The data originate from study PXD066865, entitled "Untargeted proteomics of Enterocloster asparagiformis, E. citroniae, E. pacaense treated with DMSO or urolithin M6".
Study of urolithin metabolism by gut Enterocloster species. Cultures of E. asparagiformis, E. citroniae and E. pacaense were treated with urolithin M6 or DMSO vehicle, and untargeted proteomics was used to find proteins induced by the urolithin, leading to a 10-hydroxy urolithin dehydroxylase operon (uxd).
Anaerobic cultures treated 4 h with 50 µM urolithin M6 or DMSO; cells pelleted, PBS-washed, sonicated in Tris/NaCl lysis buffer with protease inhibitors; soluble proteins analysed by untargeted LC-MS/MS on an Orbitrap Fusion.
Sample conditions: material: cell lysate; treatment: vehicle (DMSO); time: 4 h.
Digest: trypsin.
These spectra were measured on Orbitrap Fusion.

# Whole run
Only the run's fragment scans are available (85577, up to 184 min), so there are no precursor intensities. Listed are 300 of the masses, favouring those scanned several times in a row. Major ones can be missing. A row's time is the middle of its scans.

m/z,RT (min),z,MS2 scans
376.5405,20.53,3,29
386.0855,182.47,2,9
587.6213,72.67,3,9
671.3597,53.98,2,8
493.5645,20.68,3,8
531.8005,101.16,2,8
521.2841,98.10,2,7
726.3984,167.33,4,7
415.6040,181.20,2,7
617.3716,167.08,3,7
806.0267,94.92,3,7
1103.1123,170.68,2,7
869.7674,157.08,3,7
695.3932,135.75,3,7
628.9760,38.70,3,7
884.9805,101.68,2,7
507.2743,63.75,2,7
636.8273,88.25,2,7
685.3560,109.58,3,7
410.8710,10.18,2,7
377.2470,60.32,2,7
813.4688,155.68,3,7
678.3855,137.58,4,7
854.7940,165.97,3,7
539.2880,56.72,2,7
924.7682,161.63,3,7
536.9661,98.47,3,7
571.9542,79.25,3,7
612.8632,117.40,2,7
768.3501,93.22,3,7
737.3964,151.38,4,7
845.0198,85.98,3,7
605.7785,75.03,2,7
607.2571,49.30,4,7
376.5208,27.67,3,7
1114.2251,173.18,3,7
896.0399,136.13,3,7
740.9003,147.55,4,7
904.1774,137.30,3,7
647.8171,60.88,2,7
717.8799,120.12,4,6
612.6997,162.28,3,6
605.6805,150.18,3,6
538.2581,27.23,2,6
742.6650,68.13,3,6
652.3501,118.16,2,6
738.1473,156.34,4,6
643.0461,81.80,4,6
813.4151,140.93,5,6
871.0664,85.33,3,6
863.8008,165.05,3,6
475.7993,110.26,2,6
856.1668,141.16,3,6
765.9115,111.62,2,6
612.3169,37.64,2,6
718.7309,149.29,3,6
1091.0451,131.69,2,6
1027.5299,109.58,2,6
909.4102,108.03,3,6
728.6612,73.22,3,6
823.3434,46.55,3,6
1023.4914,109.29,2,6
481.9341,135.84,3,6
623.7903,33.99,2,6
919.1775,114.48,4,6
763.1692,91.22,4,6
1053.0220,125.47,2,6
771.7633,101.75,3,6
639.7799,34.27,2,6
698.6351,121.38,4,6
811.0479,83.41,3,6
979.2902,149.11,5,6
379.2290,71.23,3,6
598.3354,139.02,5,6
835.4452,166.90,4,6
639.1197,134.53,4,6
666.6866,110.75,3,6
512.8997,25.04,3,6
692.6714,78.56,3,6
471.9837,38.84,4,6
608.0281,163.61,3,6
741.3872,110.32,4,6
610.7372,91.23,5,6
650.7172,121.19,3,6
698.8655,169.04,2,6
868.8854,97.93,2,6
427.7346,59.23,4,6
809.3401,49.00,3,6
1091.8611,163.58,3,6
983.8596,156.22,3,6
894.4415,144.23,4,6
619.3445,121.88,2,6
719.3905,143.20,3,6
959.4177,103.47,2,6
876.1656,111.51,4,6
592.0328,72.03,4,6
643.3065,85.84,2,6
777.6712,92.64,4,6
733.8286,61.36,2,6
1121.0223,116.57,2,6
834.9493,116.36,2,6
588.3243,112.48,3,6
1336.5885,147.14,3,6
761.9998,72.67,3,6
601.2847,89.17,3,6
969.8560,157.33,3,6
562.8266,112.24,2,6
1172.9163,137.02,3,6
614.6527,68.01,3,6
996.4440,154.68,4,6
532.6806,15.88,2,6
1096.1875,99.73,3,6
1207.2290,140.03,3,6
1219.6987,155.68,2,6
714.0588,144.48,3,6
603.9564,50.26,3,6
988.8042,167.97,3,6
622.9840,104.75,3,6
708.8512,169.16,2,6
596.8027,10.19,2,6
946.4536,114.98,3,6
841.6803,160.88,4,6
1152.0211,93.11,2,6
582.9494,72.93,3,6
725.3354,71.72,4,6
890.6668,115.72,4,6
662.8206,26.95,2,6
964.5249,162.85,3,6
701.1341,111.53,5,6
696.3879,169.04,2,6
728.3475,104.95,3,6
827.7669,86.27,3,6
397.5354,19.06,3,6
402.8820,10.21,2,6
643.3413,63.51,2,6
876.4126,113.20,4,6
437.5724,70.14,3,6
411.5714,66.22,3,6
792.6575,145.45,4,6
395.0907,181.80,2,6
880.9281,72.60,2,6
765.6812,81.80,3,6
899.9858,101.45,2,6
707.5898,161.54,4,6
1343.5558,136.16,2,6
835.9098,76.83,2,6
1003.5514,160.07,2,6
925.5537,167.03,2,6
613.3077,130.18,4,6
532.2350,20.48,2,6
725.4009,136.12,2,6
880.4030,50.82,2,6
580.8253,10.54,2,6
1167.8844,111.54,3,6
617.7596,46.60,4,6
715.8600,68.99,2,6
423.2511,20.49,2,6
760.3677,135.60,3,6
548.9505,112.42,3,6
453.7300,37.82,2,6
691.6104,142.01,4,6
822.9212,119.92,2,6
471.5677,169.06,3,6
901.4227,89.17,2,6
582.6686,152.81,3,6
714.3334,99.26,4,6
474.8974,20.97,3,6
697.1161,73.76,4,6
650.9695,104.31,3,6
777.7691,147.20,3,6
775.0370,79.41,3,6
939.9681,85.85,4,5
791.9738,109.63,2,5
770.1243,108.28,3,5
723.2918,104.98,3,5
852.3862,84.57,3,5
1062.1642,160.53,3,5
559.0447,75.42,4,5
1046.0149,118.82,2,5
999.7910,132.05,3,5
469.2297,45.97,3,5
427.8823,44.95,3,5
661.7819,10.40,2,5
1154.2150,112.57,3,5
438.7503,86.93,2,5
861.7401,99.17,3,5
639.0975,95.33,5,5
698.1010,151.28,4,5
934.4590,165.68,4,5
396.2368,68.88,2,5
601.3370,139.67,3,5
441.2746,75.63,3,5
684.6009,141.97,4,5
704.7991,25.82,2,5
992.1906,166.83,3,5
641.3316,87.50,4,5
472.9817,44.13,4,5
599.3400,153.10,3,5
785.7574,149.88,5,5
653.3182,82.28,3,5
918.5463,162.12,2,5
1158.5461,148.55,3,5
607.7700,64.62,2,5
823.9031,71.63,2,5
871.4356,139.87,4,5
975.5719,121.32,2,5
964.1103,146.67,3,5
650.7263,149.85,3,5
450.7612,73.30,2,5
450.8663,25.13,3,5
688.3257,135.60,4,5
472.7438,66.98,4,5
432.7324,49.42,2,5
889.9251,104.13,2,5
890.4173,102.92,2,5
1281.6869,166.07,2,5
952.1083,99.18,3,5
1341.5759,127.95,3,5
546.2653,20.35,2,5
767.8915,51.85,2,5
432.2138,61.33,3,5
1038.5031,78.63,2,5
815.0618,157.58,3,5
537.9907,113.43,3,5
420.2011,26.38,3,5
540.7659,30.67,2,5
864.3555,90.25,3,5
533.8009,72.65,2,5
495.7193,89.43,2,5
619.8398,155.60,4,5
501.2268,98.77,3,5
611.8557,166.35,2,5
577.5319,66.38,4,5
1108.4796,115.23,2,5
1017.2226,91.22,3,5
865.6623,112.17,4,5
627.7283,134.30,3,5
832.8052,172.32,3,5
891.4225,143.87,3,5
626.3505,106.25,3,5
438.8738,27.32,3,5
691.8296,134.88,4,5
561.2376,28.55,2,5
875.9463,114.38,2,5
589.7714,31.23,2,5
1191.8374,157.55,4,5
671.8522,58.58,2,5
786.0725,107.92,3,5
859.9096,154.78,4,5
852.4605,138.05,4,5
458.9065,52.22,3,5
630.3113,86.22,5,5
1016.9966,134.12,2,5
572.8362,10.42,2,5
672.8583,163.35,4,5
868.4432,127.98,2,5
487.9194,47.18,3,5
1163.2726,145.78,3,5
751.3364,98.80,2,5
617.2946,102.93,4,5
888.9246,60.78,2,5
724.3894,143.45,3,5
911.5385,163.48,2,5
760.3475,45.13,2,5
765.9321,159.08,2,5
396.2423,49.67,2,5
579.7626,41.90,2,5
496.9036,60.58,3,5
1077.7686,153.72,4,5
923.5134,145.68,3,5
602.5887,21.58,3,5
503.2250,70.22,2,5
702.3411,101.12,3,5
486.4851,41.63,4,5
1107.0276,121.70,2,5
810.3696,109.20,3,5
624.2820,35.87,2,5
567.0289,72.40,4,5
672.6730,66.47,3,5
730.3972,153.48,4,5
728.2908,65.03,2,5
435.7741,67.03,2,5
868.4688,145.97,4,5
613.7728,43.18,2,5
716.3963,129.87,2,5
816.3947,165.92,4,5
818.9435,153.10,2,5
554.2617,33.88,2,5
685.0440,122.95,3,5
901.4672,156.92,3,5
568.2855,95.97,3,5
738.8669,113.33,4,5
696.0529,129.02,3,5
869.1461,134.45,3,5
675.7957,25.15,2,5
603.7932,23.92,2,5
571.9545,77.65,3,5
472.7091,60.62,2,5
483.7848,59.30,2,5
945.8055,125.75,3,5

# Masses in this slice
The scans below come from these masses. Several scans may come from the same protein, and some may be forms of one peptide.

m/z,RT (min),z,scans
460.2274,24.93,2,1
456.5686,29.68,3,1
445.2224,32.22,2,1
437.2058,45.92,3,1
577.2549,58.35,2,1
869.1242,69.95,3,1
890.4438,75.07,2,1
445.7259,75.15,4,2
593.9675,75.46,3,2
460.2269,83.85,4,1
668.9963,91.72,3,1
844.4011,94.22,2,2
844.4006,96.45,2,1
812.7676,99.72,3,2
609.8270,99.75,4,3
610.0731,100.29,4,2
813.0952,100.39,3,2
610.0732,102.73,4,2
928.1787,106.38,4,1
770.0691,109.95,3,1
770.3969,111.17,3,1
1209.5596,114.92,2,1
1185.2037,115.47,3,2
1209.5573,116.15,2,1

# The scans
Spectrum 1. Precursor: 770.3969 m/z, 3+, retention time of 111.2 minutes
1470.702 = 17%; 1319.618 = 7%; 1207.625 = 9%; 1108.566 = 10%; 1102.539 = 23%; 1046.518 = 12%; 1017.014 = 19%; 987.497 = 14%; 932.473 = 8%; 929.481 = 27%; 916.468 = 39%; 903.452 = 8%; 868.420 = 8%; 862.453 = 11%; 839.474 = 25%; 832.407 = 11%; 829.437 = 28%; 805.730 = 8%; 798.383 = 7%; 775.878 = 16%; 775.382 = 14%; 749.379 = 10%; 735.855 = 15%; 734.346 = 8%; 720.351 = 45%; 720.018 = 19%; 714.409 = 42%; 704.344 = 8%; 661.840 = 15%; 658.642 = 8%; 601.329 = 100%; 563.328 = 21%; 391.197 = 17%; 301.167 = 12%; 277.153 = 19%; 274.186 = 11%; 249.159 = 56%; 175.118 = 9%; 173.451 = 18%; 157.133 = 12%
Peak annotations: y1 +R = 175.12 | y2 +V = 274.19 | y5 +PTE = 601.33 | y5++ = 301.17 | y6 +L = 714.41 | y7 +D = 829.44 | y8 +S = 916.47 | y9 +A = 987.50 | y10 +D = 1102.54 | y14 = 1470.70 | y14++ = 735.86 | y19++ = 1017.01 | b2 +YI = 277.15 | b3 +N = 391.20 | b7 = 839.47 | b10 +PN(+0.98)G = 1108.57 | b12++ +VD = 661.84 | b15++ +ASD = 798.38 | b17++ +LP = 903.45 | a2 = 249.16
Suggested sequence: YINVVHLPN(+0.98)GVDASDLPTEVR [strong, 95%]
Protein: Choline-binding protein (ABID13_002363, A0ABV2FXH9, Enterocloster citroniae)

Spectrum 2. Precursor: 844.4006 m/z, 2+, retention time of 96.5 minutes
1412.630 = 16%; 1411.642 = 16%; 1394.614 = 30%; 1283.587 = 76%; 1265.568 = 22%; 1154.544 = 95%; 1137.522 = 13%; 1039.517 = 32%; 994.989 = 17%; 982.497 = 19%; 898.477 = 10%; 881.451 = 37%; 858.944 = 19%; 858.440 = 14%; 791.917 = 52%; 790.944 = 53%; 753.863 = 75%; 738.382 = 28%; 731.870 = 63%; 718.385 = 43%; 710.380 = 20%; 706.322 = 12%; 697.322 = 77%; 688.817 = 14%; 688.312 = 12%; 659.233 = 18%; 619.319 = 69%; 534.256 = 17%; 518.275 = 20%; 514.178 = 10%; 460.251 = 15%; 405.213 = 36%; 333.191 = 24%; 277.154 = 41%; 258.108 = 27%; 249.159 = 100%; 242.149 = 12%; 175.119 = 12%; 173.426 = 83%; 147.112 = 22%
Peak annotations: y1 +K = 147.11 | y2 +W = 333.19 | y4 +NA = 518.28 | y5 +T = 619.32 | y6 +V = 718.39 | y7 +Y = 881.45 | y8 +T = 982.50 | y9 +G = 1039.52 | y10 +D = 1154.54 | y11 +E = 1283.59 | y12 +Q = 1411.64 | y12++ = 706.32 | b2 +YL = 277.15 | b3 +Q = 405.21 | b4 +E = 534.26 | y10-NH3 = 1137.52 | y11-H2O = 1265.57 | y12-NH3 = 1394.61 | y12-H2O++ = 697.32 | y13-H2O++ = 753.86 | a2 = 249.16 | int(LQ) = 242.15 | int(QE) = 258.11
Suggested sequence: YLQEDGTYVTNAWK [very strong, 99%]
Protein: Choline-binding protein (ABID13_002363, A0ABV2FXH9, Enterocloster citroniae)

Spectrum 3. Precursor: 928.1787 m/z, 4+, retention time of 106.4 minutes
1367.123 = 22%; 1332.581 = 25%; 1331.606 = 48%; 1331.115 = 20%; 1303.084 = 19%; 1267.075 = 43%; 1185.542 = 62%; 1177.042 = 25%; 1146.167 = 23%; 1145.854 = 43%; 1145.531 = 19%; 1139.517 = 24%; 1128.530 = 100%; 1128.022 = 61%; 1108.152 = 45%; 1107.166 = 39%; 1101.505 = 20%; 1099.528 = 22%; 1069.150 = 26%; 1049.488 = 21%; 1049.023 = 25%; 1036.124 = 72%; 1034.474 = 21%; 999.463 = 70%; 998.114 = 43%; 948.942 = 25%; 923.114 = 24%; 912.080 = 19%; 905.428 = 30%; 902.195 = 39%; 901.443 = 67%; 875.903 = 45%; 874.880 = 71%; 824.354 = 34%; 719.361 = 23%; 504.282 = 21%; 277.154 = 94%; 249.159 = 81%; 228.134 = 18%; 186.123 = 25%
Peak annotations: y11++ = 719.36 | y14++ +GWE = 905.43 | y15++ +S = 948.94 | y16++ +T = 999.46 | y18++ +TV = 1099.53 | y19++ +G = 1128.02 | y20++ +D = 1185.54 | y21++ +Y = 1267.08 | y23++ +GA = 1331.12 | y28+++ = 1036.12 | y29+++ +V = 1069.15 | y30+++ +N = 1107.17 | b2 +YL = 277.15 | b4 +IN = 504.28 | y20-NH3++ = 1177.04 | a2 = 249.16 | int(IN) = 228.13 | y19++ iso1 = 1128.53 | y23++ iso1 = 1331.61
Suggested sequence: YLINVDGSDAGAYDGTVTSGWEKNDNGQWTYRR selected as M+1 [strong, 90%]
Protein: Choline-binding protein (ABID13_002363, A0ABV2FXH9, Enterocloster citroniae)

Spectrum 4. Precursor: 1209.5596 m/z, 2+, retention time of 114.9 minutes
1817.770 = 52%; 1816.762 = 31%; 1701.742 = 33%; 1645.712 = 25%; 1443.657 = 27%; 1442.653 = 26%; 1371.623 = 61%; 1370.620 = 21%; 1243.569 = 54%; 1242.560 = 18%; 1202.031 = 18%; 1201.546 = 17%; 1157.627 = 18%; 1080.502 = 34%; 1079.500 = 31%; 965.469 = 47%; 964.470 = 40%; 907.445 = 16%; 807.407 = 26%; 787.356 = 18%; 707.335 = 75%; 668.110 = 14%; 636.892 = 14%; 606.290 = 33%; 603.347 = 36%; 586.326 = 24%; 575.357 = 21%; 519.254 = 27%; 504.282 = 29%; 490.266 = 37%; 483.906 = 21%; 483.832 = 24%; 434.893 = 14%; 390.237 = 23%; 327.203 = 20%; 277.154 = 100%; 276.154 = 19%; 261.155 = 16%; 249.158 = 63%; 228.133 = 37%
Peak annotations: y2 +EK = 276.15 | y4 +GW = 519.25 | y5 +S = 606.29 | y6 +T = 707.34 | y8 +TV = 907.45 | y9 +G = 964.47 | y10 +D = 1079.50 | y11 +Y = 1242.56 | y13 +GA = 1370.62 | b2 +YL = 277.15 | b3 +I = 390.24 | b4 +N = 504.28 | b5 +V = 603.35 | b5-NH3 = 586.33 | a2 = 249.16 | a5 = 575.36 | int(IN) = 228.13 | int(INV) = 327.20 | y9 iso1 = 965.47 | y10 iso1 = 1080.50
Suggested sequence: YLINVDGSDAGAYDGTVTSGWEK [very strong, 99%]
Protein: Choline-binding protein (ABID13_002363, A0ABV2FXH9, Enterocloster citroniae)

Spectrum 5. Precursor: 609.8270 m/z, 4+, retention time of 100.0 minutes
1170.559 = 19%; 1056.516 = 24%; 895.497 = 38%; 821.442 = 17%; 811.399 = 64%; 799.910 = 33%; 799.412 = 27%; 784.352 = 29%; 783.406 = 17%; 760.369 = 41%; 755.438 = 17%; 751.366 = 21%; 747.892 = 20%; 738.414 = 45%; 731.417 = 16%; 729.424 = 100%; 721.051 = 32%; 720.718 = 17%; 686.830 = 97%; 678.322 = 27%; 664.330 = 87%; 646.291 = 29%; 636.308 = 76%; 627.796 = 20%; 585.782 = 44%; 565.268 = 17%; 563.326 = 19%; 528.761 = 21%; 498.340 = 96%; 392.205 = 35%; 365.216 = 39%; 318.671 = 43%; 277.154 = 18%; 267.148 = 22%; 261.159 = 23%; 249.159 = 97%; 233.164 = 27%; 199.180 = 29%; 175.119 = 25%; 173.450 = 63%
Peak annotations: y6 = 729.42 | y6++ = 365.22 | y15++ = 799.41 | y20+++ = 720.72 | b2 +YI = 277.15 | a2 = 249.16 | y20+++ iso1 = 721.05 | y15++ iso1 = 799.91
Suggested sequence: YINVVHLPNGVDASDLPTEVRK [weak, 60%]
Protein: Choline-binding protein (ABID13_002363, A0ABV2FXH9, Enterocloster citroniae), if the peptide is right

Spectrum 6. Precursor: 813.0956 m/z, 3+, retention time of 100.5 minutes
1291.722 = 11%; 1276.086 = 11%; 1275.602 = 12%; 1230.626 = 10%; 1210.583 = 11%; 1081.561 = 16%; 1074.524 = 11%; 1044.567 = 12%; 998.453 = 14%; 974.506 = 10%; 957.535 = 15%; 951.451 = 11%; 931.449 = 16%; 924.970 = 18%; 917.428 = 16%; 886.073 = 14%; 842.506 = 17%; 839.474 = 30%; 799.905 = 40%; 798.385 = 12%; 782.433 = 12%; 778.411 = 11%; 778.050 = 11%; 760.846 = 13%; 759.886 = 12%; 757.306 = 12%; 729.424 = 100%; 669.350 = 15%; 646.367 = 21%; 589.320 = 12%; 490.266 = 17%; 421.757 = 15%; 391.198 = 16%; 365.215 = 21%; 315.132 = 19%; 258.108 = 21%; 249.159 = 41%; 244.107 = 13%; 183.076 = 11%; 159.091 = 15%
Against scan 1, this peptide measures about 128.10 Da heavier. Shared peaks include scan 1's b3, b7 and b15++. Shifted by that mass, divided by the ion's charge: scan 1's y5 to 729.42 (y6 here), y5++ to 365.22 (y6++ here), y6 to 842.51 (y7 here), y7 to 957.54 (y8 here), y8 to 1044.57 (y9 here).
Peak annotations: y6 = 729.42 | y6++ = 365.22 | y7 +L = 842.51 | y7++ = 421.76 | y8 +D = 957.54 | y9 +S = 1044.57 | y11 +DA = 1230.63 | y15++ = 799.91 | y17++ +HL = 924.97 | y18++ +V = 974.51 | b3 +YIN = 391.20 | b4 +V = 490.27 | b7 +VHL = 839.47 | b15++ = 798.39 | a2 = 249.16
Suggested sequence: YINVVHLPN(+0.98)GVDASDLPTEVRK [moderate, 80%]
Protein: Choline-binding protein (ABID13_002363, A0ABV2FXH9, Enterocloster citroniae), if the peptide is right

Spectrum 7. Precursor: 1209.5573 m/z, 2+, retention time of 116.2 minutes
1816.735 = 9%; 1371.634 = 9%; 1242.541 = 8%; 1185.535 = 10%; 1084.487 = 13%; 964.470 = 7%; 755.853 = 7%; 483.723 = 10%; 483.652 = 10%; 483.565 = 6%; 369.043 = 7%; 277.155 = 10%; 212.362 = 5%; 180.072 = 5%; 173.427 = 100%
Same precursor as scan 4. Shared peaks include that scan's b2, y9 and y11.
Peak annotations: y9 = 964.47 | y11 +YD = 1242.54 | b2 +YL = 277.16
Suggested sequence: YLINVDGSDAGAYDGTVTSGWEK [weak, 60%]
Protein: Choline-binding protein (ABID13_002363, A0ABV2FXH9, Enterocloster citroniae), if the peptide is right

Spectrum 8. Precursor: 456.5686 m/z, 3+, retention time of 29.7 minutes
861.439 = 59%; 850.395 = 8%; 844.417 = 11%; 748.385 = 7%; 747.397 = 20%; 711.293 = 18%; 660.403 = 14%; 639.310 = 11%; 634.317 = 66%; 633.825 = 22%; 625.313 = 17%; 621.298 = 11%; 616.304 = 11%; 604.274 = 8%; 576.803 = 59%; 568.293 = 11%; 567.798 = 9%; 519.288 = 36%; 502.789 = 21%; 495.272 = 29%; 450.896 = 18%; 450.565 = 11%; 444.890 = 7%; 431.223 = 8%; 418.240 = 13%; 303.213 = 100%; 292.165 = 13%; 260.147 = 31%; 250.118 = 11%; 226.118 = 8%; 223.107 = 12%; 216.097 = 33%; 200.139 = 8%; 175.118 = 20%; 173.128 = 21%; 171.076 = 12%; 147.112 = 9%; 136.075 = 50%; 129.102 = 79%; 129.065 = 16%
Peak annotations: y1 +R = 175.12 | y2 +K = 303.21 | y3 +D = 418.24 | y4 +T = 519.29 | y4++ = 260.15 | y5 +D = 634.32 | y6 +L = 747.40 | y7 +N = 861.44 | y7++ = 431.22 | y8++ +K = 495.27 | y9++ +Y = 576.80 | y10++ +N = 633.83 | b2 +TN = 216.10 | b5 +YKN = 621.30 | y5-H2O = 616.30 | y7-NH3 = 844.42 | y9-H2O++ = 567.80 | y9-NH3++ = 568.29 | y10-NH3++ = 625.31 | b5-NH3 = 604.27 | precursor-H2O+++ = 450.57 | precursor-NH3+++ = 450.90 | int(YK) = 292.17 | immonium Y = 136.08
Suggested sequence: TNYKNLDTDKR [very strong, 99%]
Protein: Choline-binding protein (ABID13_002363, A0ABV2FXH9, Enterocloster citroniae)

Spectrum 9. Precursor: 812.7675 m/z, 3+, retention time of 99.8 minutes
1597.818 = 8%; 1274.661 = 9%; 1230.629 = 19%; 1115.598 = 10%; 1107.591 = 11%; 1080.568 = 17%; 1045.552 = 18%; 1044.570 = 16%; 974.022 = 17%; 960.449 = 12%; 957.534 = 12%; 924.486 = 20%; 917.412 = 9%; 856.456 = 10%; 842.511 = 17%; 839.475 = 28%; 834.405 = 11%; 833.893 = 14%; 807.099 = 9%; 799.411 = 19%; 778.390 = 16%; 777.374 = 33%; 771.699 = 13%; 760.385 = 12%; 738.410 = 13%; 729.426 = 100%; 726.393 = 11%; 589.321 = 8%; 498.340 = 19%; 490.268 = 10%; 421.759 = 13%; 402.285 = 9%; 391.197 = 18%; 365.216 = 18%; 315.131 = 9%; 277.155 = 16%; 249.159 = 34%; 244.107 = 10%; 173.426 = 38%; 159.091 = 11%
Compared with scan 1, the neutral mass is about 127.11 Da heavier. Recurring here: that scan's b2, b3 and b7. Shifted by that mass, divided by the ion's charge: scan 1's y14 to 1597.82 (y15 here), y14++ to 799.41 (y15++ here), y19++ to 1080.57 (y20++ here).
Peak annotations: y3 +VRK = 402.29 | y6 +PTE = 729.43 | y6++ = 365.22 | y7 +L = 842.51 | y7++ = 421.76 | y8 +D = 957.53 | y9 +S = 1044.57 | y10 +A = 1115.60 | y11 +D = 1230.63 | y15 = 1597.82 | y15++ = 799.41 | y17++ +HL = 924.49 | y18++ +V = 974.02 | y20++ +NV = 1080.57 | b2 +YI = 277.16 | b3 +N = 391.20 | b4 +V = 490.27 | b6 +VH = 726.39 | b7 +L = 839.48 | b10 +PNG = 1107.59 | a2 = 249.16 | precursor-NH3+++ = 807.10
Suggested sequence: YINVVHLPNGVDASDLPTEVRK [very strong, 99%]
Protein: Choline-binding protein (ABID13_002363, A0ABV2FXH9, Enterocloster citroniae)

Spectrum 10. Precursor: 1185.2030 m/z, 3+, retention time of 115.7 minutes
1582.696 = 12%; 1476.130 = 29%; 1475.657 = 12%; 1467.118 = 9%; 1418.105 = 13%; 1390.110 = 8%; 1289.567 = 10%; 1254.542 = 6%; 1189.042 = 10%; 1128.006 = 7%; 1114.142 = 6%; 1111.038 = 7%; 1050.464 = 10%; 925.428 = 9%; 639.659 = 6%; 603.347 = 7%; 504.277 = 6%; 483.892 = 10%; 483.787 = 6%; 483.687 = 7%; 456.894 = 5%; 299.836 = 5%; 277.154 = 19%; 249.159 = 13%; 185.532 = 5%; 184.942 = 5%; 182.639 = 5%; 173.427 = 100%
Peak annotations: y20++ = 1189.04 | y26++ = 1418.11 | y27++ +D = 1475.66 | b2 +YL = 277.15 | b4 +IN = 504.28 | b5 +V = 603.35 | y27-NH3++ = 1467.12 | a2 = 249.16
Suggested sequence: YLINVDGSDAGAYDGTVTSGWEKNDNGQWTYR selected as M+1 [weak, 50%]; YLINVDGSDAGAYDGTVTSGWEKNDN(+0.98)GQWTYR [very weak, 10%]
The extra dalton could be deamidation or an isotope peak.
Protein: Choline-binding protein (ABID13_002363, A0ABV2FXH9, Enterocloster citroniae), if the peptide is right

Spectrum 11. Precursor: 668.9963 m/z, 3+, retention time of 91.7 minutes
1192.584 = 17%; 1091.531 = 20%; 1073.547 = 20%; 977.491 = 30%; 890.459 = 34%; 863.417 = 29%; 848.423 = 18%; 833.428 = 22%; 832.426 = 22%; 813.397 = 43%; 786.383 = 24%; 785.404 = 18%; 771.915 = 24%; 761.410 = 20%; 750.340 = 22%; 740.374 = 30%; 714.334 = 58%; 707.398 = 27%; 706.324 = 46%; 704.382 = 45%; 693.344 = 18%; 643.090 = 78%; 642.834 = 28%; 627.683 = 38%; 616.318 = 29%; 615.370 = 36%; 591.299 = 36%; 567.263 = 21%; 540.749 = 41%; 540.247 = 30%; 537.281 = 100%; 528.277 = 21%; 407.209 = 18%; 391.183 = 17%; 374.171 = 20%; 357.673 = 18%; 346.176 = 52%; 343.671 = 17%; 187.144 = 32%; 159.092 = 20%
Peak annotations: y3 +DEK = 391.18 | y5 +TV = 591.30 | y6 +L = 704.38 | y7 +W = 890.46 | y8 +S = 977.49 | y9 +N = 1091.53 | y10 +T = 1192.58 | b5 = 567.26 | b6 +F = 714.33 | b6++ = 357.67 | b7 +V = 813.40 | b7++ = 407.21 | a7 = 785.40 | immonium W = 159.09
Suggested sequence: RHDGTFVTNSWLTVDEK [very strong, 99%]
Protein: Choline-binding protein (ABID13_002363, A0ABV2FXH9, Enterocloster citroniae)

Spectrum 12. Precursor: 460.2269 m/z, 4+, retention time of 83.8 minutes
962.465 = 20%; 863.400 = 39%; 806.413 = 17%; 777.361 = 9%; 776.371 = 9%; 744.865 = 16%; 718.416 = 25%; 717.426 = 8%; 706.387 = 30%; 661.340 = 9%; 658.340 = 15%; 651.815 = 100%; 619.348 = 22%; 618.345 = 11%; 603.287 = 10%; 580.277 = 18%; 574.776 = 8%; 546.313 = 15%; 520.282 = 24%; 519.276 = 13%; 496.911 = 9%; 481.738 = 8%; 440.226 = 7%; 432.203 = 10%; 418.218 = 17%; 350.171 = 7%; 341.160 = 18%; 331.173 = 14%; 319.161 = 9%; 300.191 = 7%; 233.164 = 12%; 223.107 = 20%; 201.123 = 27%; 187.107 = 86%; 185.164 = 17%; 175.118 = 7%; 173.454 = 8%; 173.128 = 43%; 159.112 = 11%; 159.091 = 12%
Peak annotations: y1 +R = 175.12 | y3 +GW = 418.22 | y4 +K = 546.31 | y5 +D = 661.34 | y5++ = 331.17 | y6 +D = 776.37 | y7 +S = 863.40 | y7++ = 432.20 | y8 +V = 962.47 | y8++ = 481.74 | y9++ +W = 574.78 | y10++ +G = 603.29 | y11++ +P = 651.82 | y12++ +K(+58.01) = 744.87 | y12+++ = 496.91 | y14+++ +SY = 580.28 | b2 +VS = 187.11 | b3 +Y = 350.17 | a2 = 159.11 | int(PGW) = 341.16 | int(PGWV) = 440.23 | immonium W = 159.09
Suggested sequence: VSYK(+58.01)PGWVSDDKGWR [moderate, 75%]
Protein: Choline-binding protein (ABID13_002363, A0ABV2FXH9, Enterocloster citroniae), if the peptide is right

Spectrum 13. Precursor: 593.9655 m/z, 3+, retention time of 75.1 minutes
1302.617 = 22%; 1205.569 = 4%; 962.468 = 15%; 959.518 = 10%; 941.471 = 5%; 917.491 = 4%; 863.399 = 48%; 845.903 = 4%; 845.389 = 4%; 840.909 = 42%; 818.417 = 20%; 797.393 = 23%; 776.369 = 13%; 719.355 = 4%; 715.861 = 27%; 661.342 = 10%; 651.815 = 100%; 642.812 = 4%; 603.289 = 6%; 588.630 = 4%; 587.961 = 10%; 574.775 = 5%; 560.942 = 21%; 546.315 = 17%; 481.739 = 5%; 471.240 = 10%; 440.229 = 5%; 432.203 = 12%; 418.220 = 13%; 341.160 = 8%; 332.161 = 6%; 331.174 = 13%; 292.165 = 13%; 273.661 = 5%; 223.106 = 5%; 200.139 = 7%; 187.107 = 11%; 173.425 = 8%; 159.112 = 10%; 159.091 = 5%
Peak annotations: y3 +GWR = 418.22 | y4 +K = 546.32 | y4++ = 273.66 | y5 +D = 661.34 | y5++ = 331.17 | y6 +D = 776.37 | y7 +S = 863.40 | y7++ = 432.20 | y8 +V = 962.47 | y8++ = 481.74 | y9++ +W = 574.78 | y10 +G = 1205.57 | y10++ = 603.29 | y11 +P = 1302.62 | y11++ = 651.82 | y12++ +K = 715.86 | y13++ +Y = 797.39 | y14++ +S = 840.91 | y14+++ = 560.94 | b2 +VS = 187.11 | b7 = 818.42 | b8 +V = 917.49 | y7-H2O = 845.39 | y11-H2O++ = 642.81 | b3-H2O = 332.16 | a2 = 159.11 | precursor-H2O+++ = 587.96 | int(YK) = 292.17 | int(PGW) = 341.16 | int(PGWV) = 440.23 | immonium W = 159.09
Suggested sequence: VSYKPGWVSDDKGWR [very strong, 99%]
Protein: Choline-binding protein (ABID13_002363, A0ABV2FXH9, Enterocloster citroniae)

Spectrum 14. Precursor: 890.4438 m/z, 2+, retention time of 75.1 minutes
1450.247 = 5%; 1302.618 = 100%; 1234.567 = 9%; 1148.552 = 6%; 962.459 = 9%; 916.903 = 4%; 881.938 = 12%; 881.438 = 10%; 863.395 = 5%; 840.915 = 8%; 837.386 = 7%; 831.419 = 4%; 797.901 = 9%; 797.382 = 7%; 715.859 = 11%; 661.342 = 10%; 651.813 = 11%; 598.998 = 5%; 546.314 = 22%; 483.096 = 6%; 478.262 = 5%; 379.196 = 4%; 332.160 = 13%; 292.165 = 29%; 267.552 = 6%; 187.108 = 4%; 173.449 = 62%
Same neutral mass as scan 13, at another charge and at about the same time. Shared peaks include that scan's y5, y7, y8, y11, y11++, y12++, y13++ and y14++.
Peak annotations: y4 = 546.31 | y5 +D = 661.34 | y7 +SD = 863.40 | y8 +V = 962.46 | y9 +W = 1148.55 | y11 +PG = 1302.62 | y11++ = 651.81 | y12++ +K = 715.86 | y13++ +Y = 797.38 | y14++ +S = 840.92 | b2 +VS = 187.11 | b4 +YK = 478.26 | b11 = 1234.57 | b3-H2O = 332.16 | precursor-H2O++ = 881.44 | precursor-NH3++ = 881.94 | int(YK) = 292.17 | int(SYK) = 379.20
Suggested sequence: VSYKPGWVSDDKGWR [very strong, 99%]
Protein: Choline-binding protein (ABID13_002363, A0ABV2FXH9, Enterocloster citroniae)

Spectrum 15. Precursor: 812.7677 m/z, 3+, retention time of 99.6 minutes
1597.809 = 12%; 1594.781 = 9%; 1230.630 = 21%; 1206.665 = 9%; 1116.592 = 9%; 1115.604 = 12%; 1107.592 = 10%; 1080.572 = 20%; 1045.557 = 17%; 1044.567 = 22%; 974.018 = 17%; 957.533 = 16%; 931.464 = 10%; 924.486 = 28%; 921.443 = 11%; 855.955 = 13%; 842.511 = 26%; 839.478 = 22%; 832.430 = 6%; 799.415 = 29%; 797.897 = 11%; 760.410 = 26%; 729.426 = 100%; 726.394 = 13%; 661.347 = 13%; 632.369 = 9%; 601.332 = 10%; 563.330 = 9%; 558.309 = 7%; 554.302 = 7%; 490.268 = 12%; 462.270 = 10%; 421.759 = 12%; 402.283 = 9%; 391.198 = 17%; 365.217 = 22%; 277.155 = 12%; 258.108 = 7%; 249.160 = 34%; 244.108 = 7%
Same precursor as scan 9 and at about the same time. Recurring here: scan 9's y9, y10, y11, y15, y15++, y17++, y18++ and y20++.
Peak annotations: y3 +VRK = 402.28 | y5 +TE = 632.37 | y6 +P = 729.43 | y6++ = 365.22 | y7 +L = 842.51 | y7++ = 421.76 | y8 +D = 957.53 | y9 +S = 1044.57 | y10 +A = 1115.60 | y10++ = 558.31 | y11 +D = 1230.63 | y15 = 1597.81 | y15++ = 799.42 | y16++ +L = 855.96 | y17++ +H = 924.49 | y18++ +V = 974.02 | y20++ +NV = 1080.57 | b2 +YI = 277.16 | b3 +N = 391.20 | b4 +V = 490.27 | b6 +VH = 726.39 | b7 +L = 839.48 | b10 +PNG = 1107.59 | b10++ = 554.30 | b11 +V = 1206.67 | b12++ +D = 661.35 | b15 +ASD = 1594.78 | b15++ = 797.90 | a2 = 249.16 | a4 = 462.27
Suggested sequence: YINVVHLPNGVDASDLPTEVRK [very strong, 99%]
Protein: Choline-binding protein (ABID13_002363, A0ABV2FXH9, Enterocloster citroniae)

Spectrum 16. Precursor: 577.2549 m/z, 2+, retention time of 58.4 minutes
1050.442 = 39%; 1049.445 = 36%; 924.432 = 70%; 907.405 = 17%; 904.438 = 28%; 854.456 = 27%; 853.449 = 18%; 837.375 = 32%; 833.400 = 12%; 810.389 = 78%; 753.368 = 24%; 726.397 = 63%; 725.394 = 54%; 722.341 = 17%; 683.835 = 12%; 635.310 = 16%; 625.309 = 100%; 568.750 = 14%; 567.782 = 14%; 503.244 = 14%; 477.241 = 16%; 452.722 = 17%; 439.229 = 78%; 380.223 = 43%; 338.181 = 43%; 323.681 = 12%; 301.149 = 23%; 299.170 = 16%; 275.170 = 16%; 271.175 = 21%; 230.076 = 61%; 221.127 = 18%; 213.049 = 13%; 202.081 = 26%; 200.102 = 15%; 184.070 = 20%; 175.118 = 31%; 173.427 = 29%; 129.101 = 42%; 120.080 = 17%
Peak annotations: y1 +R = 175.12 | y2 +Y = 338.18 | y3 +T = 439.23 | y4 +W = 625.31 | y5 +Q = 753.37 | y6 +G = 810.39 | y7 +N = 924.43 | b2 +ND = 230.08 | y7-NH3 = 907.41 | b2-NH3 = 213.05 | a2 = 202.08
Suggested sequence: NDNGQWTYR [very strong, 99%]
Protein: Choline-binding protein (ABID13_002363, A0ABV2FXH9, Enterocloster citroniae)

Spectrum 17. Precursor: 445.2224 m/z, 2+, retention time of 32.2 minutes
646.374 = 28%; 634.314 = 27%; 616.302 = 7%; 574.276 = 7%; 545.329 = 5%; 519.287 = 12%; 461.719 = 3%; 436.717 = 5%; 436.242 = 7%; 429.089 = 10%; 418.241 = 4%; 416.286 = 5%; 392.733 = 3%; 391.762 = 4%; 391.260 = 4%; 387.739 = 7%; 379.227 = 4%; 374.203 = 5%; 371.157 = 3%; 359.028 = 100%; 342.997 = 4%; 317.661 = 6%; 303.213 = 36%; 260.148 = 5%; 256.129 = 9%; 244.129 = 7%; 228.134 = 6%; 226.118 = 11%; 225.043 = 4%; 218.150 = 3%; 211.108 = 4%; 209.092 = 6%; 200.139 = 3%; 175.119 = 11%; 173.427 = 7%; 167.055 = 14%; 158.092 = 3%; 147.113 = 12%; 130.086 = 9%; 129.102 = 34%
Compared with scan 8, this peptide measures about 478.25 Da lighter. The peaks in common include scan 8's y1, y2, y3, y4, y4++ and y5.
Peak annotations: y1 +R = 175.12 | y2 +K = 303.21 | y3 +D = 418.24 | y4 +T = 519.29 | y4++ = 260.15 | y5 +D = 634.31 | y5++ = 317.66 | y6++ +L = 374.20 | b2 +(+27.99)-NL = 256.13 | b3 +D = 371.16 | y1-NH3 = 158.09 | y5-H2O = 616.30 | a2 = 228.13
Suggested sequence: (+27.99)-NLDTDKR [strong, 85%]
Protein: Choline-binding protein (ABID13_002363, A0ABV2FXH9, Enterocloster citroniae)

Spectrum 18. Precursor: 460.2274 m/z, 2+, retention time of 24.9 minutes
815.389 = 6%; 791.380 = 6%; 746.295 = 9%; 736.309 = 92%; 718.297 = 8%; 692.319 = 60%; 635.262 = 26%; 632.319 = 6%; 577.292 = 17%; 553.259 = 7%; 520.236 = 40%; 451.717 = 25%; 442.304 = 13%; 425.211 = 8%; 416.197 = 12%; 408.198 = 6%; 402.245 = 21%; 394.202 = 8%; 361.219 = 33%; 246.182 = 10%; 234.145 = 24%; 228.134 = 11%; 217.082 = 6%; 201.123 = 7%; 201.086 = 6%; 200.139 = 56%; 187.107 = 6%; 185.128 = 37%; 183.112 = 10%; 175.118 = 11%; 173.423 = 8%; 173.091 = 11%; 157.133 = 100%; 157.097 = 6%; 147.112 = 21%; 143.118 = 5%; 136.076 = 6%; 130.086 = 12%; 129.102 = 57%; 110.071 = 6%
Peak annotations: y1 +R = 175.12 | y2 +K(+58.01) = 361.22 | y4 +TD = 577.29 | y5 +D = 692.32 | b2 +NL = 228.13 | y6-H2O++ = 394.20 | a2 = 200.14 | precursor-NH3++ = 451.72
Suggested sequence: NLDTDK(+58.01)R [moderate, 75%]
Protein: Choline-binding protein (ABID13_002363, A0ABV2FXH9, Enterocloster citroniae), if the peptide is right

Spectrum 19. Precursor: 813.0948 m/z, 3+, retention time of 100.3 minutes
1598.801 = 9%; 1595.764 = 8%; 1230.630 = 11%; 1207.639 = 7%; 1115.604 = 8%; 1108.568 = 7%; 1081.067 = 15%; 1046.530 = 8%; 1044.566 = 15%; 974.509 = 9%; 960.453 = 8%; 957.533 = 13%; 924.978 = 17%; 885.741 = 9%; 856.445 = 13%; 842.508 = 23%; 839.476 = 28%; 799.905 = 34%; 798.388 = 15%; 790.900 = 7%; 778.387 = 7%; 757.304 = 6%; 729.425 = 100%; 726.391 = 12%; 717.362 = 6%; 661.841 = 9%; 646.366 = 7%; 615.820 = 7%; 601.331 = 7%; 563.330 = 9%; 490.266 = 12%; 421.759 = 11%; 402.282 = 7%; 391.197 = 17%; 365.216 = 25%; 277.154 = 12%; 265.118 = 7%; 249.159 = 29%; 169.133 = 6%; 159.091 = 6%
Compared with scan 15, this peptide measures about 0.98 Da heavier. The peaks in common include that scan's y6, y6++, y7, y7++, y8, y9, y10 and y11. Moved by the same mass, divided by the ion's charge: scan 15's b10 to 1108.57, b11 to 1207.64, b12++ to 661.84, b15 to 1595.76, b15++ to 798.39.
Peak annotations: y3 +VRK = 402.28 | y6 +PTE = 729.43 | y6++ = 365.22 | y7 +L = 842.51 | y7++ = 421.76 | y8 +D = 957.53 | y9 +S = 1044.57 | y10 +A = 1115.60 | y11 +D = 1230.63 | y11++ = 615.82 | y15 = 1598.80 | y15++ = 799.91 | y16++ +L = 856.45 | y17++ +H = 924.98 | y18++ +V = 974.51 | y20++ +NV = 1081.07 | b2 +YI = 277.15 | b3 +N = 391.20 | b4 +V = 490.27 | b6 +VH = 726.39 | b7 +L = 839.48 | b10 +PN(+0.98)G = 1108.57 | b11 +V = 1207.64 | b12++ +D = 661.84 | b15 +ASD = 1595.76 | b15++ = 798.39 | y15-H2O++ = 790.90 | a2 = 249.16
Suggested sequence: YINVVHLPN(+0.98)GVDASDLPTEVRK [strong, 90%]
Protein: Choline-binding protein (ABID13_002363, A0ABV2FXH9, Enterocloster citroniae)

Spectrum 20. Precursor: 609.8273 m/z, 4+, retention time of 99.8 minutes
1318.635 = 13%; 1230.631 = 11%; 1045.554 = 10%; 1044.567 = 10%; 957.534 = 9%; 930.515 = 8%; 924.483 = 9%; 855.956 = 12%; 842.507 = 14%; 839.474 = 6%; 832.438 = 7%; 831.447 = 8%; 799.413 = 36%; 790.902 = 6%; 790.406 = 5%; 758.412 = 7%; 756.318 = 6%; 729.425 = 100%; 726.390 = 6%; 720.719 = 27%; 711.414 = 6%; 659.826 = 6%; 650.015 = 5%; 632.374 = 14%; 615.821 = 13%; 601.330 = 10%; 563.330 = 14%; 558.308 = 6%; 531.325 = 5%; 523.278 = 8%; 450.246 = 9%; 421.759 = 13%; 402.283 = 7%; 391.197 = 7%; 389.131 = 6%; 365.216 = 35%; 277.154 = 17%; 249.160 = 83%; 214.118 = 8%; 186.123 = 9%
The same neutral mass as scan 9, in a different charge state and at about the same time. The peaks in common include that scan's y6++, y7, y7++, y8, y9, y11, y15++ and y17++.
Peak annotations: y3 +VRK = 402.28 | y4 +E = 531.33 | y5 +T = 632.37 | y6 +P = 729.43 | y6++ = 365.22 | y7 +L = 842.51 | y7++ = 421.76 | y8 +D = 957.53 | y9 +S = 1044.57 | y10++ +A = 558.31 | y11 +D = 1230.63 | y11++ = 615.82 | y15++ = 799.41 | y16++ +L = 855.96 | y17++ +H = 924.48 | y20+++ +NVV = 720.72 | y21+++ +I = 758.41 | b2 +YI = 277.15 | b3 +N = 391.20 | b6 +VVH = 726.39 | b7 +L = 839.47 | y6-H2O = 711.41 | y15-H2O++ = 790.41 | y15-NH3++ = 790.90 | a2 = 249.16 | int(NV-CO) = 186.12 | int(NV) = 214.12 | int(DASD) = 389.13 | int(NVVH) = 450.25
Suggested sequence: YINVVHLPNGVDASDLPTEVRK [very strong, 99%]
Protein: Choline-binding protein (ABID13_002363, A0ABV2FXH9, Enterocloster citroniae)

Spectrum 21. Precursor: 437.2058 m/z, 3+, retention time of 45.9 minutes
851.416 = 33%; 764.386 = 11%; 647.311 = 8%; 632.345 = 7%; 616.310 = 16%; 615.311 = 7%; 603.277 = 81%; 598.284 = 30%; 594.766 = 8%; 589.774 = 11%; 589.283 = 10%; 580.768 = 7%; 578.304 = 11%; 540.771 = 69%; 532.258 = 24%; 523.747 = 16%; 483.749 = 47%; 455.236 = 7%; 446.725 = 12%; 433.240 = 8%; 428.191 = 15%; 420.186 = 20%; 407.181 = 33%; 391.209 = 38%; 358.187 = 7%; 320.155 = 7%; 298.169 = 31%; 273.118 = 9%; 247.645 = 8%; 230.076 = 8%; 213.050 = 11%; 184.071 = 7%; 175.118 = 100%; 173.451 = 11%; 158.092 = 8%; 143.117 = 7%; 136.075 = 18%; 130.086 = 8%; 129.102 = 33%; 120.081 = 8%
Peak annotations: y1 +R = 175.12 | y3++ +YR = 247.65 | y4++ +T = 298.17 | y5++ +W = 391.21 | y6++ +Q = 455.24 | y7++ +G = 483.75 | y8++ +N = 540.77 | y9++ +D = 598.28 | b2 +ND = 230.08 | y1-NH3 = 158.09 | y4-NH3 = 578.30 | y5-NH3 = 764.39 | y6-NH3++ = 446.73 | y8-NH3++ = 532.26 | y9-H2O++ = 589.28 | y9-NH3++ = 589.77 | b2-NH3 = 213.05 | immonium Y = 136.08
Suggested sequence: NDNGQWTYRR [very strong, 99%]
Protein: Choline-binding protein (ABID13_002363, A0ABV2FXH9, Enterocloster citroniae)

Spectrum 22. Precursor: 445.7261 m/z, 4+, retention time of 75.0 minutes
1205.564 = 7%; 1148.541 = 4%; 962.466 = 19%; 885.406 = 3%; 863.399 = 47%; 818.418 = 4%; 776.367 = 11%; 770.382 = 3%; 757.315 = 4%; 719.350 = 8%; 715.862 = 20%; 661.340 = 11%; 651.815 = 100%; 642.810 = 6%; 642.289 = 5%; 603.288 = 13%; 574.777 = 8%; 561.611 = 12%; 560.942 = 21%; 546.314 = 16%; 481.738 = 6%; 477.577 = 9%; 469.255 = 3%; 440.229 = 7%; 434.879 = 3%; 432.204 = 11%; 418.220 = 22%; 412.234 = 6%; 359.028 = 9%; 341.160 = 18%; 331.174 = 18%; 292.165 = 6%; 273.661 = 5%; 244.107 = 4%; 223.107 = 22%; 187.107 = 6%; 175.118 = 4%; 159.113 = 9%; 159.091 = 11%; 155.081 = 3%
The same neutral mass as scan 13, at another charge and at about the same time. Recurring here: scan 13's y8, y8++, y9++, y10, y10++, y11++, y12++ and y14+++.
Peak annotations: y1 +R = 175.12 | y3 +GW = 418.22 | y4 +K = 546.31 | y4++ = 273.66 | y5 +D = 661.34 | y5++ = 331.17 | y6 +D = 776.37 | y7 +S = 863.40 | y7++ = 432.20 | y8 +V = 962.47 | y8++ = 481.74 | y9 +W = 1148.54 | y9++ = 574.78 | y10 +G = 1205.56 | y10++ = 603.29 | y11++ +P = 651.82 | y11+++ = 434.88 | y12++ +K = 715.86 | y12+++ = 477.58 | y14+++ +SY = 560.94 | b2 +VS = 187.11 | b7 = 818.42 | y11-H2O++ = 642.81 | a2 = 159.11 | int(PG) = 155.08 | int(GW) = 244.11 | int(YK) = 292.17 | int(PGW) = 341.16 | int(PGWV) = 440.23 | int(KPGW) = 469.26 | int(PGWVSD) = 642.29 | immonium W = 159.09
Suggested sequence: VSYKPGWVSDDKGWR [very strong, 99%]
Protein: Choline-binding protein (ABID13_002363, A0ABV2FXH9, Enterocloster citroniae)

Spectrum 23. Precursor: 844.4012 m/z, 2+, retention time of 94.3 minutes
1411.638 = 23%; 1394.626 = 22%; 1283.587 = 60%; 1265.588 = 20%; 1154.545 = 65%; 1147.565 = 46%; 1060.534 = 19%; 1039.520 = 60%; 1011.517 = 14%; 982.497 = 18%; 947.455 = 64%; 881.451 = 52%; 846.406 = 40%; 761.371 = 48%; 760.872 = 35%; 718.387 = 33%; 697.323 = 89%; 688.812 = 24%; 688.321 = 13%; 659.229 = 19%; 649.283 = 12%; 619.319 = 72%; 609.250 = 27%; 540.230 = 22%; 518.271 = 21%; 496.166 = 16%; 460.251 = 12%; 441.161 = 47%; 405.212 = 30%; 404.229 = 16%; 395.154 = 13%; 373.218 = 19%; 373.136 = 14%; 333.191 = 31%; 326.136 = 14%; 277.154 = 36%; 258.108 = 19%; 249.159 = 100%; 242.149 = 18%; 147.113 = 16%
Same precursor as scan 2, but 2 min earlier. Shared peaks include that scan's y5, y6, y7, y8, y9, y10, y11 and y12.
Peak annotations: y1 +K = 147.11 | y2 +W = 333.19 | y3 +A = 404.23 | y4 +N = 518.27 | y5 +T = 619.32 | y6 +V = 718.39 | y7 +Y = 881.45 | y8 +T = 982.50 | y9 +G = 1039.52 | y10 +D = 1154.55 | y11 +E = 1283.59 | y12 +Q = 1411.64 | b2 +YL = 277.15 | b3 +Q = 405.21 | b5 +ED = 649.28 | y11-H2O = 1265.59 | y12-NH3 = 1394.63 | y12-H2O++ = 697.32 | a2 = 249.16 | int(LQ) = 242.15 | int(QE) = 258.11 | int(QED) = 373.14
Suggested sequence: YLQEDGTYVTNAWK [very strong, 99%]
Protein: Choline-binding protein (ABID13_002363, A0ABV2FXH9, Enterocloster citroniae)

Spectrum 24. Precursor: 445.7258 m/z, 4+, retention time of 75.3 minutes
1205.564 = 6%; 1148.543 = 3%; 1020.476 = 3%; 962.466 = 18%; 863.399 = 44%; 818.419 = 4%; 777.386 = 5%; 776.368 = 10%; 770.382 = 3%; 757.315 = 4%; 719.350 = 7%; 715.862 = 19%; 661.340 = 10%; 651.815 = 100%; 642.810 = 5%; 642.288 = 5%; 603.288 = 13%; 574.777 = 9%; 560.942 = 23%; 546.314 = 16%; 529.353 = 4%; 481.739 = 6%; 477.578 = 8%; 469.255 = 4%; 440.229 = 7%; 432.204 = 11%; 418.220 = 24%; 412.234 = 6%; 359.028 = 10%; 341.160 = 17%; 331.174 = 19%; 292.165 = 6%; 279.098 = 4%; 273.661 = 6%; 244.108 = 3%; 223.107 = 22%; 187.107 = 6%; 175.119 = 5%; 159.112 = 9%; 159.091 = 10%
The same neutral mass as scan 13, in a different charge state and at about the same time. Recurring here: that scan's y8, y8++, y9++, y10, y10++, y11++, y12++ and y14+++.
Peak annotations: y1 +R = 175.12 | y3 +GW = 418.22 | y4 +K = 546.31 | y4++ = 273.66 | y5 +D = 661.34 | y5++ = 331.17 | y6 +D = 776.37 | y7 +S = 863.40 | y7++ = 432.20 | y8 +V = 962.47 | y8++ = 481.74 | y9 +W = 1148.54 | y9++ = 574.78 | y10 +G = 1205.56 | y10++ = 603.29 | y11++ +P = 651.82 | y12++ +K = 715.86 | y12+++ = 477.58 | y14+++ +SY = 560.94 | b2 +VS = 187.11 | b7 = 818.42 | y11-H2O++ = 642.81 | a2 = 159.11 | int(GW) = 244.11 | int(YK) = 292.17 | int(PGW) = 341.16 | int(PGWV) = 440.23 | int(KPGW) = 469.26 | int(PGWVSD) = 642.29 | immonium W = 159.09
Suggested sequence: VSYKPGWVSDDKGWR [very strong, 99%]
Protein: Choline-binding protein (ABID13_002363, A0ABV2FXH9, Enterocloster citroniae)

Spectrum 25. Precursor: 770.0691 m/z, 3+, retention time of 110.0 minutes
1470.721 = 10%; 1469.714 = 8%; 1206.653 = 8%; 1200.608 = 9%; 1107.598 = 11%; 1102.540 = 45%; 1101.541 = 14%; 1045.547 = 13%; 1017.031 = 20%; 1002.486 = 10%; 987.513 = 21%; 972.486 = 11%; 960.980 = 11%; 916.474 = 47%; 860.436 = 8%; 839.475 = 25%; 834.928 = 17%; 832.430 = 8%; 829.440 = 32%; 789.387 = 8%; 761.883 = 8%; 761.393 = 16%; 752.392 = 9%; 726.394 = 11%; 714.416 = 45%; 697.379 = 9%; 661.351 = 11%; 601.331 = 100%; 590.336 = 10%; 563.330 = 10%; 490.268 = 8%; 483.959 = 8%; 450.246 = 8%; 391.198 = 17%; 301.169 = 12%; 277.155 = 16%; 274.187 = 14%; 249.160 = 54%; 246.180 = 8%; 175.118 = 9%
Against scan 1, this peptide measures about 0.98 Da lighter. Shared peaks include that scan's y2, y5, y5++, y6, y7, y8, y9 and y10. Moved by the same mass, divided by the ion's charge: that scan's b10 to 1107.60, b12++ to 661.35, y14 to 1469.71.
Peak annotations: y1 +R = 175.12 | y2 +V = 274.19 | y5 +PTE = 601.33 | y5++ = 301.17 | y6 +L = 714.42 | y7 +D = 829.44 | y8 +S = 916.47 | y9 +A = 987.51 | y10 +D = 1102.54 | y14 = 1469.71 | y16++ +HL = 860.44 | b2 +YI = 277.16 | b3 +N = 391.20 | b4 +V = 490.27 | b6 +VH = 726.39 | b7 +L = 839.48 | b10 +PNG = 1107.60 | b11 +V = 1206.65 | b12++ +D = 661.35 | y6-NH3 = 697.38 | b15-NH3++ = 789.39 | a2 = 249.16 | int(NVVH) = 450.25 | y14 iso1 = 1470.72
Suggested sequence: YINVVHLPNGVDASDLPTEVR [very strong, 99%]
Protein: Choline-binding protein (ABID13_002363, A0ABV2FXH9, Enterocloster citroniae)

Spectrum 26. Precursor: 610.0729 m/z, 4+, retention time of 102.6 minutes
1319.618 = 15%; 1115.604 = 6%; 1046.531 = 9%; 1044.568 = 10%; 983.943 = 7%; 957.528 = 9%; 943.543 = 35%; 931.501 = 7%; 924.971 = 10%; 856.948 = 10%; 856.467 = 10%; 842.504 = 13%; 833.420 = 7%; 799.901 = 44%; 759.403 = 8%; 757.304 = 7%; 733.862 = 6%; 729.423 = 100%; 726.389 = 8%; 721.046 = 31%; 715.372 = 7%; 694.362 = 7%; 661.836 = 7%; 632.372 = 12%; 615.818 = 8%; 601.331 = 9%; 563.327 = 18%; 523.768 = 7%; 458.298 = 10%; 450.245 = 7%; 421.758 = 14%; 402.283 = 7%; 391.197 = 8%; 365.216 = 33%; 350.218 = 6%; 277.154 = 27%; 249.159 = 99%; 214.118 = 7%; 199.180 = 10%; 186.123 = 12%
The same neutral mass as scan 19, at another charge, but 2 min later. Shared peaks include that scan's y7, y7++, y8, y9, y10, y11++, y15++ and y17++.
Peak annotations: y3 +VRK = 402.28 | y5 +TE = 632.37 | y6 +P = 729.42 | y6++ = 365.22 | y7 +L = 842.50 | y7++ = 421.76 | y8 +D = 957.53 | y9 +S = 1044.57 | y10 +A = 1115.60 | y11++ +D = 615.82 | y15++ = 799.90 | y17++ +HL = 924.97 | y20+++ +NVV = 721.05 | b2 +YI = 277.15 | b3 +N = 391.20 | b6 +VVH = 726.39 | b12++ = 661.84 | a2 = 249.16 | int(NV-CO) = 186.12 | int(NV) = 214.12 | int(VHL) = 350.22 | int(NVVH) = 450.25
Suggested sequence: YINVVHLPN(+0.98)GVDASDLPTEVRK [moderate, 80%]
Protein: Choline-binding protein (ABID13_002363, A0ABV2FXH9, Enterocloster citroniae), if the peptide is right

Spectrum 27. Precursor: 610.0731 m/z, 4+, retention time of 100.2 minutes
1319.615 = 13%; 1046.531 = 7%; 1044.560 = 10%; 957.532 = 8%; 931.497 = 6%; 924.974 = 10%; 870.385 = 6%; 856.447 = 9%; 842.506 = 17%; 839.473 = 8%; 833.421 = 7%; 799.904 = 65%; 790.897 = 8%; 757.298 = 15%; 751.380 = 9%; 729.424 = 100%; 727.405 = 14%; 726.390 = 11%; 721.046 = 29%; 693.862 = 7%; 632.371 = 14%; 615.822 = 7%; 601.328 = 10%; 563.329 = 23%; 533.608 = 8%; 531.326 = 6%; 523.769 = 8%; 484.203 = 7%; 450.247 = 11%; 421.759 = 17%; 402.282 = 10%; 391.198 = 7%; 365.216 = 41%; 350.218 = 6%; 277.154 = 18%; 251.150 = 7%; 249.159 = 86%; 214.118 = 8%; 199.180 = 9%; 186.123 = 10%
Same neutral mass as scan 19, in a different charge state and at about the same time. Shared peaks include scan 19's y7, y7++, y8, y9, y11++, y15++, y16++ and y17++.
Peak annotations: y3 +VRK = 402.28 | y4 +E = 531.33 | y5 +T = 632.37 | y6 +P = 729.42 | y6++ = 365.22 | y7 +L = 842.51 | y7++ = 421.76 | y8 +D = 957.53 | y9 +S = 1044.56 | y11++ +DA = 615.82 | y13++ +GV = 693.86 | y14++ +N(+0.98) = 751.38 | y15++ +P = 799.90 | y15+++ = 533.61 | y16++ +L = 856.45 | y17++ +H = 924.97 | y20+++ +NVV = 721.05 | b2 +YI = 277.15 | b3 +N = 391.20 | b6 +VVH = 726.39 | b7 +L = 839.47 | y15-H2O++ = 790.90 | a2 = 249.16 | int(NV-CO) = 186.12 | int(NV) = 214.12 | int(HL) = 251.15 | int(VHL) = 350.22 | int(NVVH) = 450.25 | int(PN(+0.98)GVD) = 484.20
Suggested sequence: YINVVHLPN(+0.98)GVDASDLPTEVRK [very strong, 98%]
Protein: Choline-binding protein (ABID13_002363, A0ABV2FXH9, Enterocloster citroniae)

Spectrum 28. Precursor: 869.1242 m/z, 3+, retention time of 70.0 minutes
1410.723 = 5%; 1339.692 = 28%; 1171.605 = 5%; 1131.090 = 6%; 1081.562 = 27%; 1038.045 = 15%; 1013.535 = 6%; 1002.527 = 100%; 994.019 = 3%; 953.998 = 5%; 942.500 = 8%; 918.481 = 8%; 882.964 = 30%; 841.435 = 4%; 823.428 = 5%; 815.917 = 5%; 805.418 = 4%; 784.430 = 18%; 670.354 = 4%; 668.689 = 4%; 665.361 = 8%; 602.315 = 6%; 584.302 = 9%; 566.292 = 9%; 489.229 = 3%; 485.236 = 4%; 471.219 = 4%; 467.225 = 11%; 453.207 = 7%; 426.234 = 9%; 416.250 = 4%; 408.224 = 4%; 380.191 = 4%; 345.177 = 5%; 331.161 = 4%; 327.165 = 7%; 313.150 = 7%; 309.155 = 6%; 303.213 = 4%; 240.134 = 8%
Peak annotations: y2 +KR = 303.21 | y7 = 784.43 | y9 +SA = 942.50 | y10 +A = 1013.54 | y12 +SA = 1171.61 | y14 +PA = 1339.69 | y14++ = 670.35 | y15 +A = 1410.72 | y19++ = 882.96 | y20++ +A = 918.48 | y21++ +A = 954.00 | y22++ +P = 1002.53 | y23++ +A = 1038.05 | y24++ +S = 1081.56 | y25++ +V = 1131.09 | b4 = 345.18 | b7 +VSA = 602.32 | b10 +PAA = 841.44 | y22-NH3++ = 994.02 | b3-H2O = 240.13 | b4-H2O = 327.17 | b5-H2O = 426.23 | b7-H2O = 584.30 | b10-H2O = 823.43 | int(SGSV) = 331.16 | int(PASAAS) = 485.24
Suggested sequence: LSGSVSAPAAPVSAAPASAASAPASPEKR [very strong, 99%]
Protein: FMN-binding glutamate synthase family protein (ABID13_000469, A0A3E2VJE2, Enterocloster citroniae)

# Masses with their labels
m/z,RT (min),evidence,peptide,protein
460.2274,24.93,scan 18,NLDTDK(+58.01)R (uncertain),"Choline-binding protein (A0ABV2FXH9), if the peptide is right"
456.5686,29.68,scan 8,TNYKNLDTDKR,Choline-binding protein (A0ABV2FXH9)
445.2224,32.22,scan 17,(+27.99)-NLDTDKR,Choline-binding protein (A0ABV2FXH9)
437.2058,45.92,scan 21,NDNGQWTYRR,Choline-binding protein (A0ABV2FXH9)
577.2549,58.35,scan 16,NDNGQWTYR,Choline-binding protein (A0ABV2FXH9)
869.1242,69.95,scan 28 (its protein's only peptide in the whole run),LSGSVSAPAAPVSAAPASAASAPASPEKR,FMN-binding glutamate synthase family protein (A0A3E2VJE2) (rests on one peptide)
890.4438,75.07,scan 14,VSYKPGWVSDDKGWR,Choline-binding protein (A0ABV2FXH9)
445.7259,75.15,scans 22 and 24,VSYKPGWVSDDKGWR,Choline-binding protein (A0ABV2FXH9)
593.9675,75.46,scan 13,VSYKPGWVSDDKGWR,Choline-binding protein (A0ABV2FXH9)
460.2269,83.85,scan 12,VSYK(+58.01)PGWVSDDKGWR (uncertain),"Choline-binding protein (A0ABV2FXH9), if the peptide is right"
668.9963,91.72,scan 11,RHDGTFVTNSWLTVDEK,Choline-binding protein (A0ABV2FXH9)
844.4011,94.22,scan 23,YLQEDGTYVTNAWK,Choline-binding protein (A0ABV2FXH9)
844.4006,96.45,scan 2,YLQEDGTYVTNAWK,Choline-binding protein (A0ABV2FXH9)
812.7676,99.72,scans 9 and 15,YINVVHLPNGVDASDLPTEVRK,Choline-binding protein (A0ABV2FXH9)
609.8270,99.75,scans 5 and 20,YINVVHLPNGVDASDLPTEVRK,Choline-binding protein (A0ABV2FXH9)
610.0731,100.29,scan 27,YINVVHLPN(+0.98)GVDASDLPTEVRK,Choline-binding protein (A0ABV2FXH9)
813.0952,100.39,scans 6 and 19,YINVVHLPN(+0.98)GVDASDLPTEVRK,Choline-binding protein (A0ABV2FXH9)
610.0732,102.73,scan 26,YINVVHLPN(+0.98)GVDASDLPTEVRK (uncertain),"Choline-binding protein (A0ABV2FXH9), if the peptide is right"
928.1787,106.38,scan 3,YLINVDGSDAGAYDGTVTSGWEKNDNGQWTYRR selected as M+1,Choline-binding protein (A0ABV2FXH9)
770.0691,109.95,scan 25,YINVVHLPNGVDASDLPTEVR,Choline-binding protein (A0ABV2FXH9)
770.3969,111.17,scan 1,YINVVHLPN(+0.98)GVDASDLPTEVR,Choline-binding protein (A0ABV2FXH9)
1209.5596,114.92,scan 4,YLINVDGSDAGAYDGTVTSGWEK,Choline-binding protein (A0ABV2FXH9)
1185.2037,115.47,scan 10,YLINVDGSDAGAYDGTVTSGWEKNDNGQWTYR selected as M+1 (only a guess),"Choline-binding protein (A0ABV2FXH9), if the peptide is right"
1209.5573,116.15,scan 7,YLINVDGSDAGAYDGTVTSGWEK (uncertain),"Choline-binding protein (A0ABV2FXH9), if the peptide is right"

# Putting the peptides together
- Scans 1, 2, 3, 4, 8, 9, 11, 13, 14, 15, 16, 17, 19, 20, 21, 22, 23, 24, 25 and 27: 11 peptides of Choline-binding protein (ABID13_002363, A0ABV2FXH9, Enterocloster citroniae). These scans cover residues 125-206, 235-249 and 329-342 of its 378 residues. Scans 5, 6, 7, 10, 12, 18 and 26 may belong here too.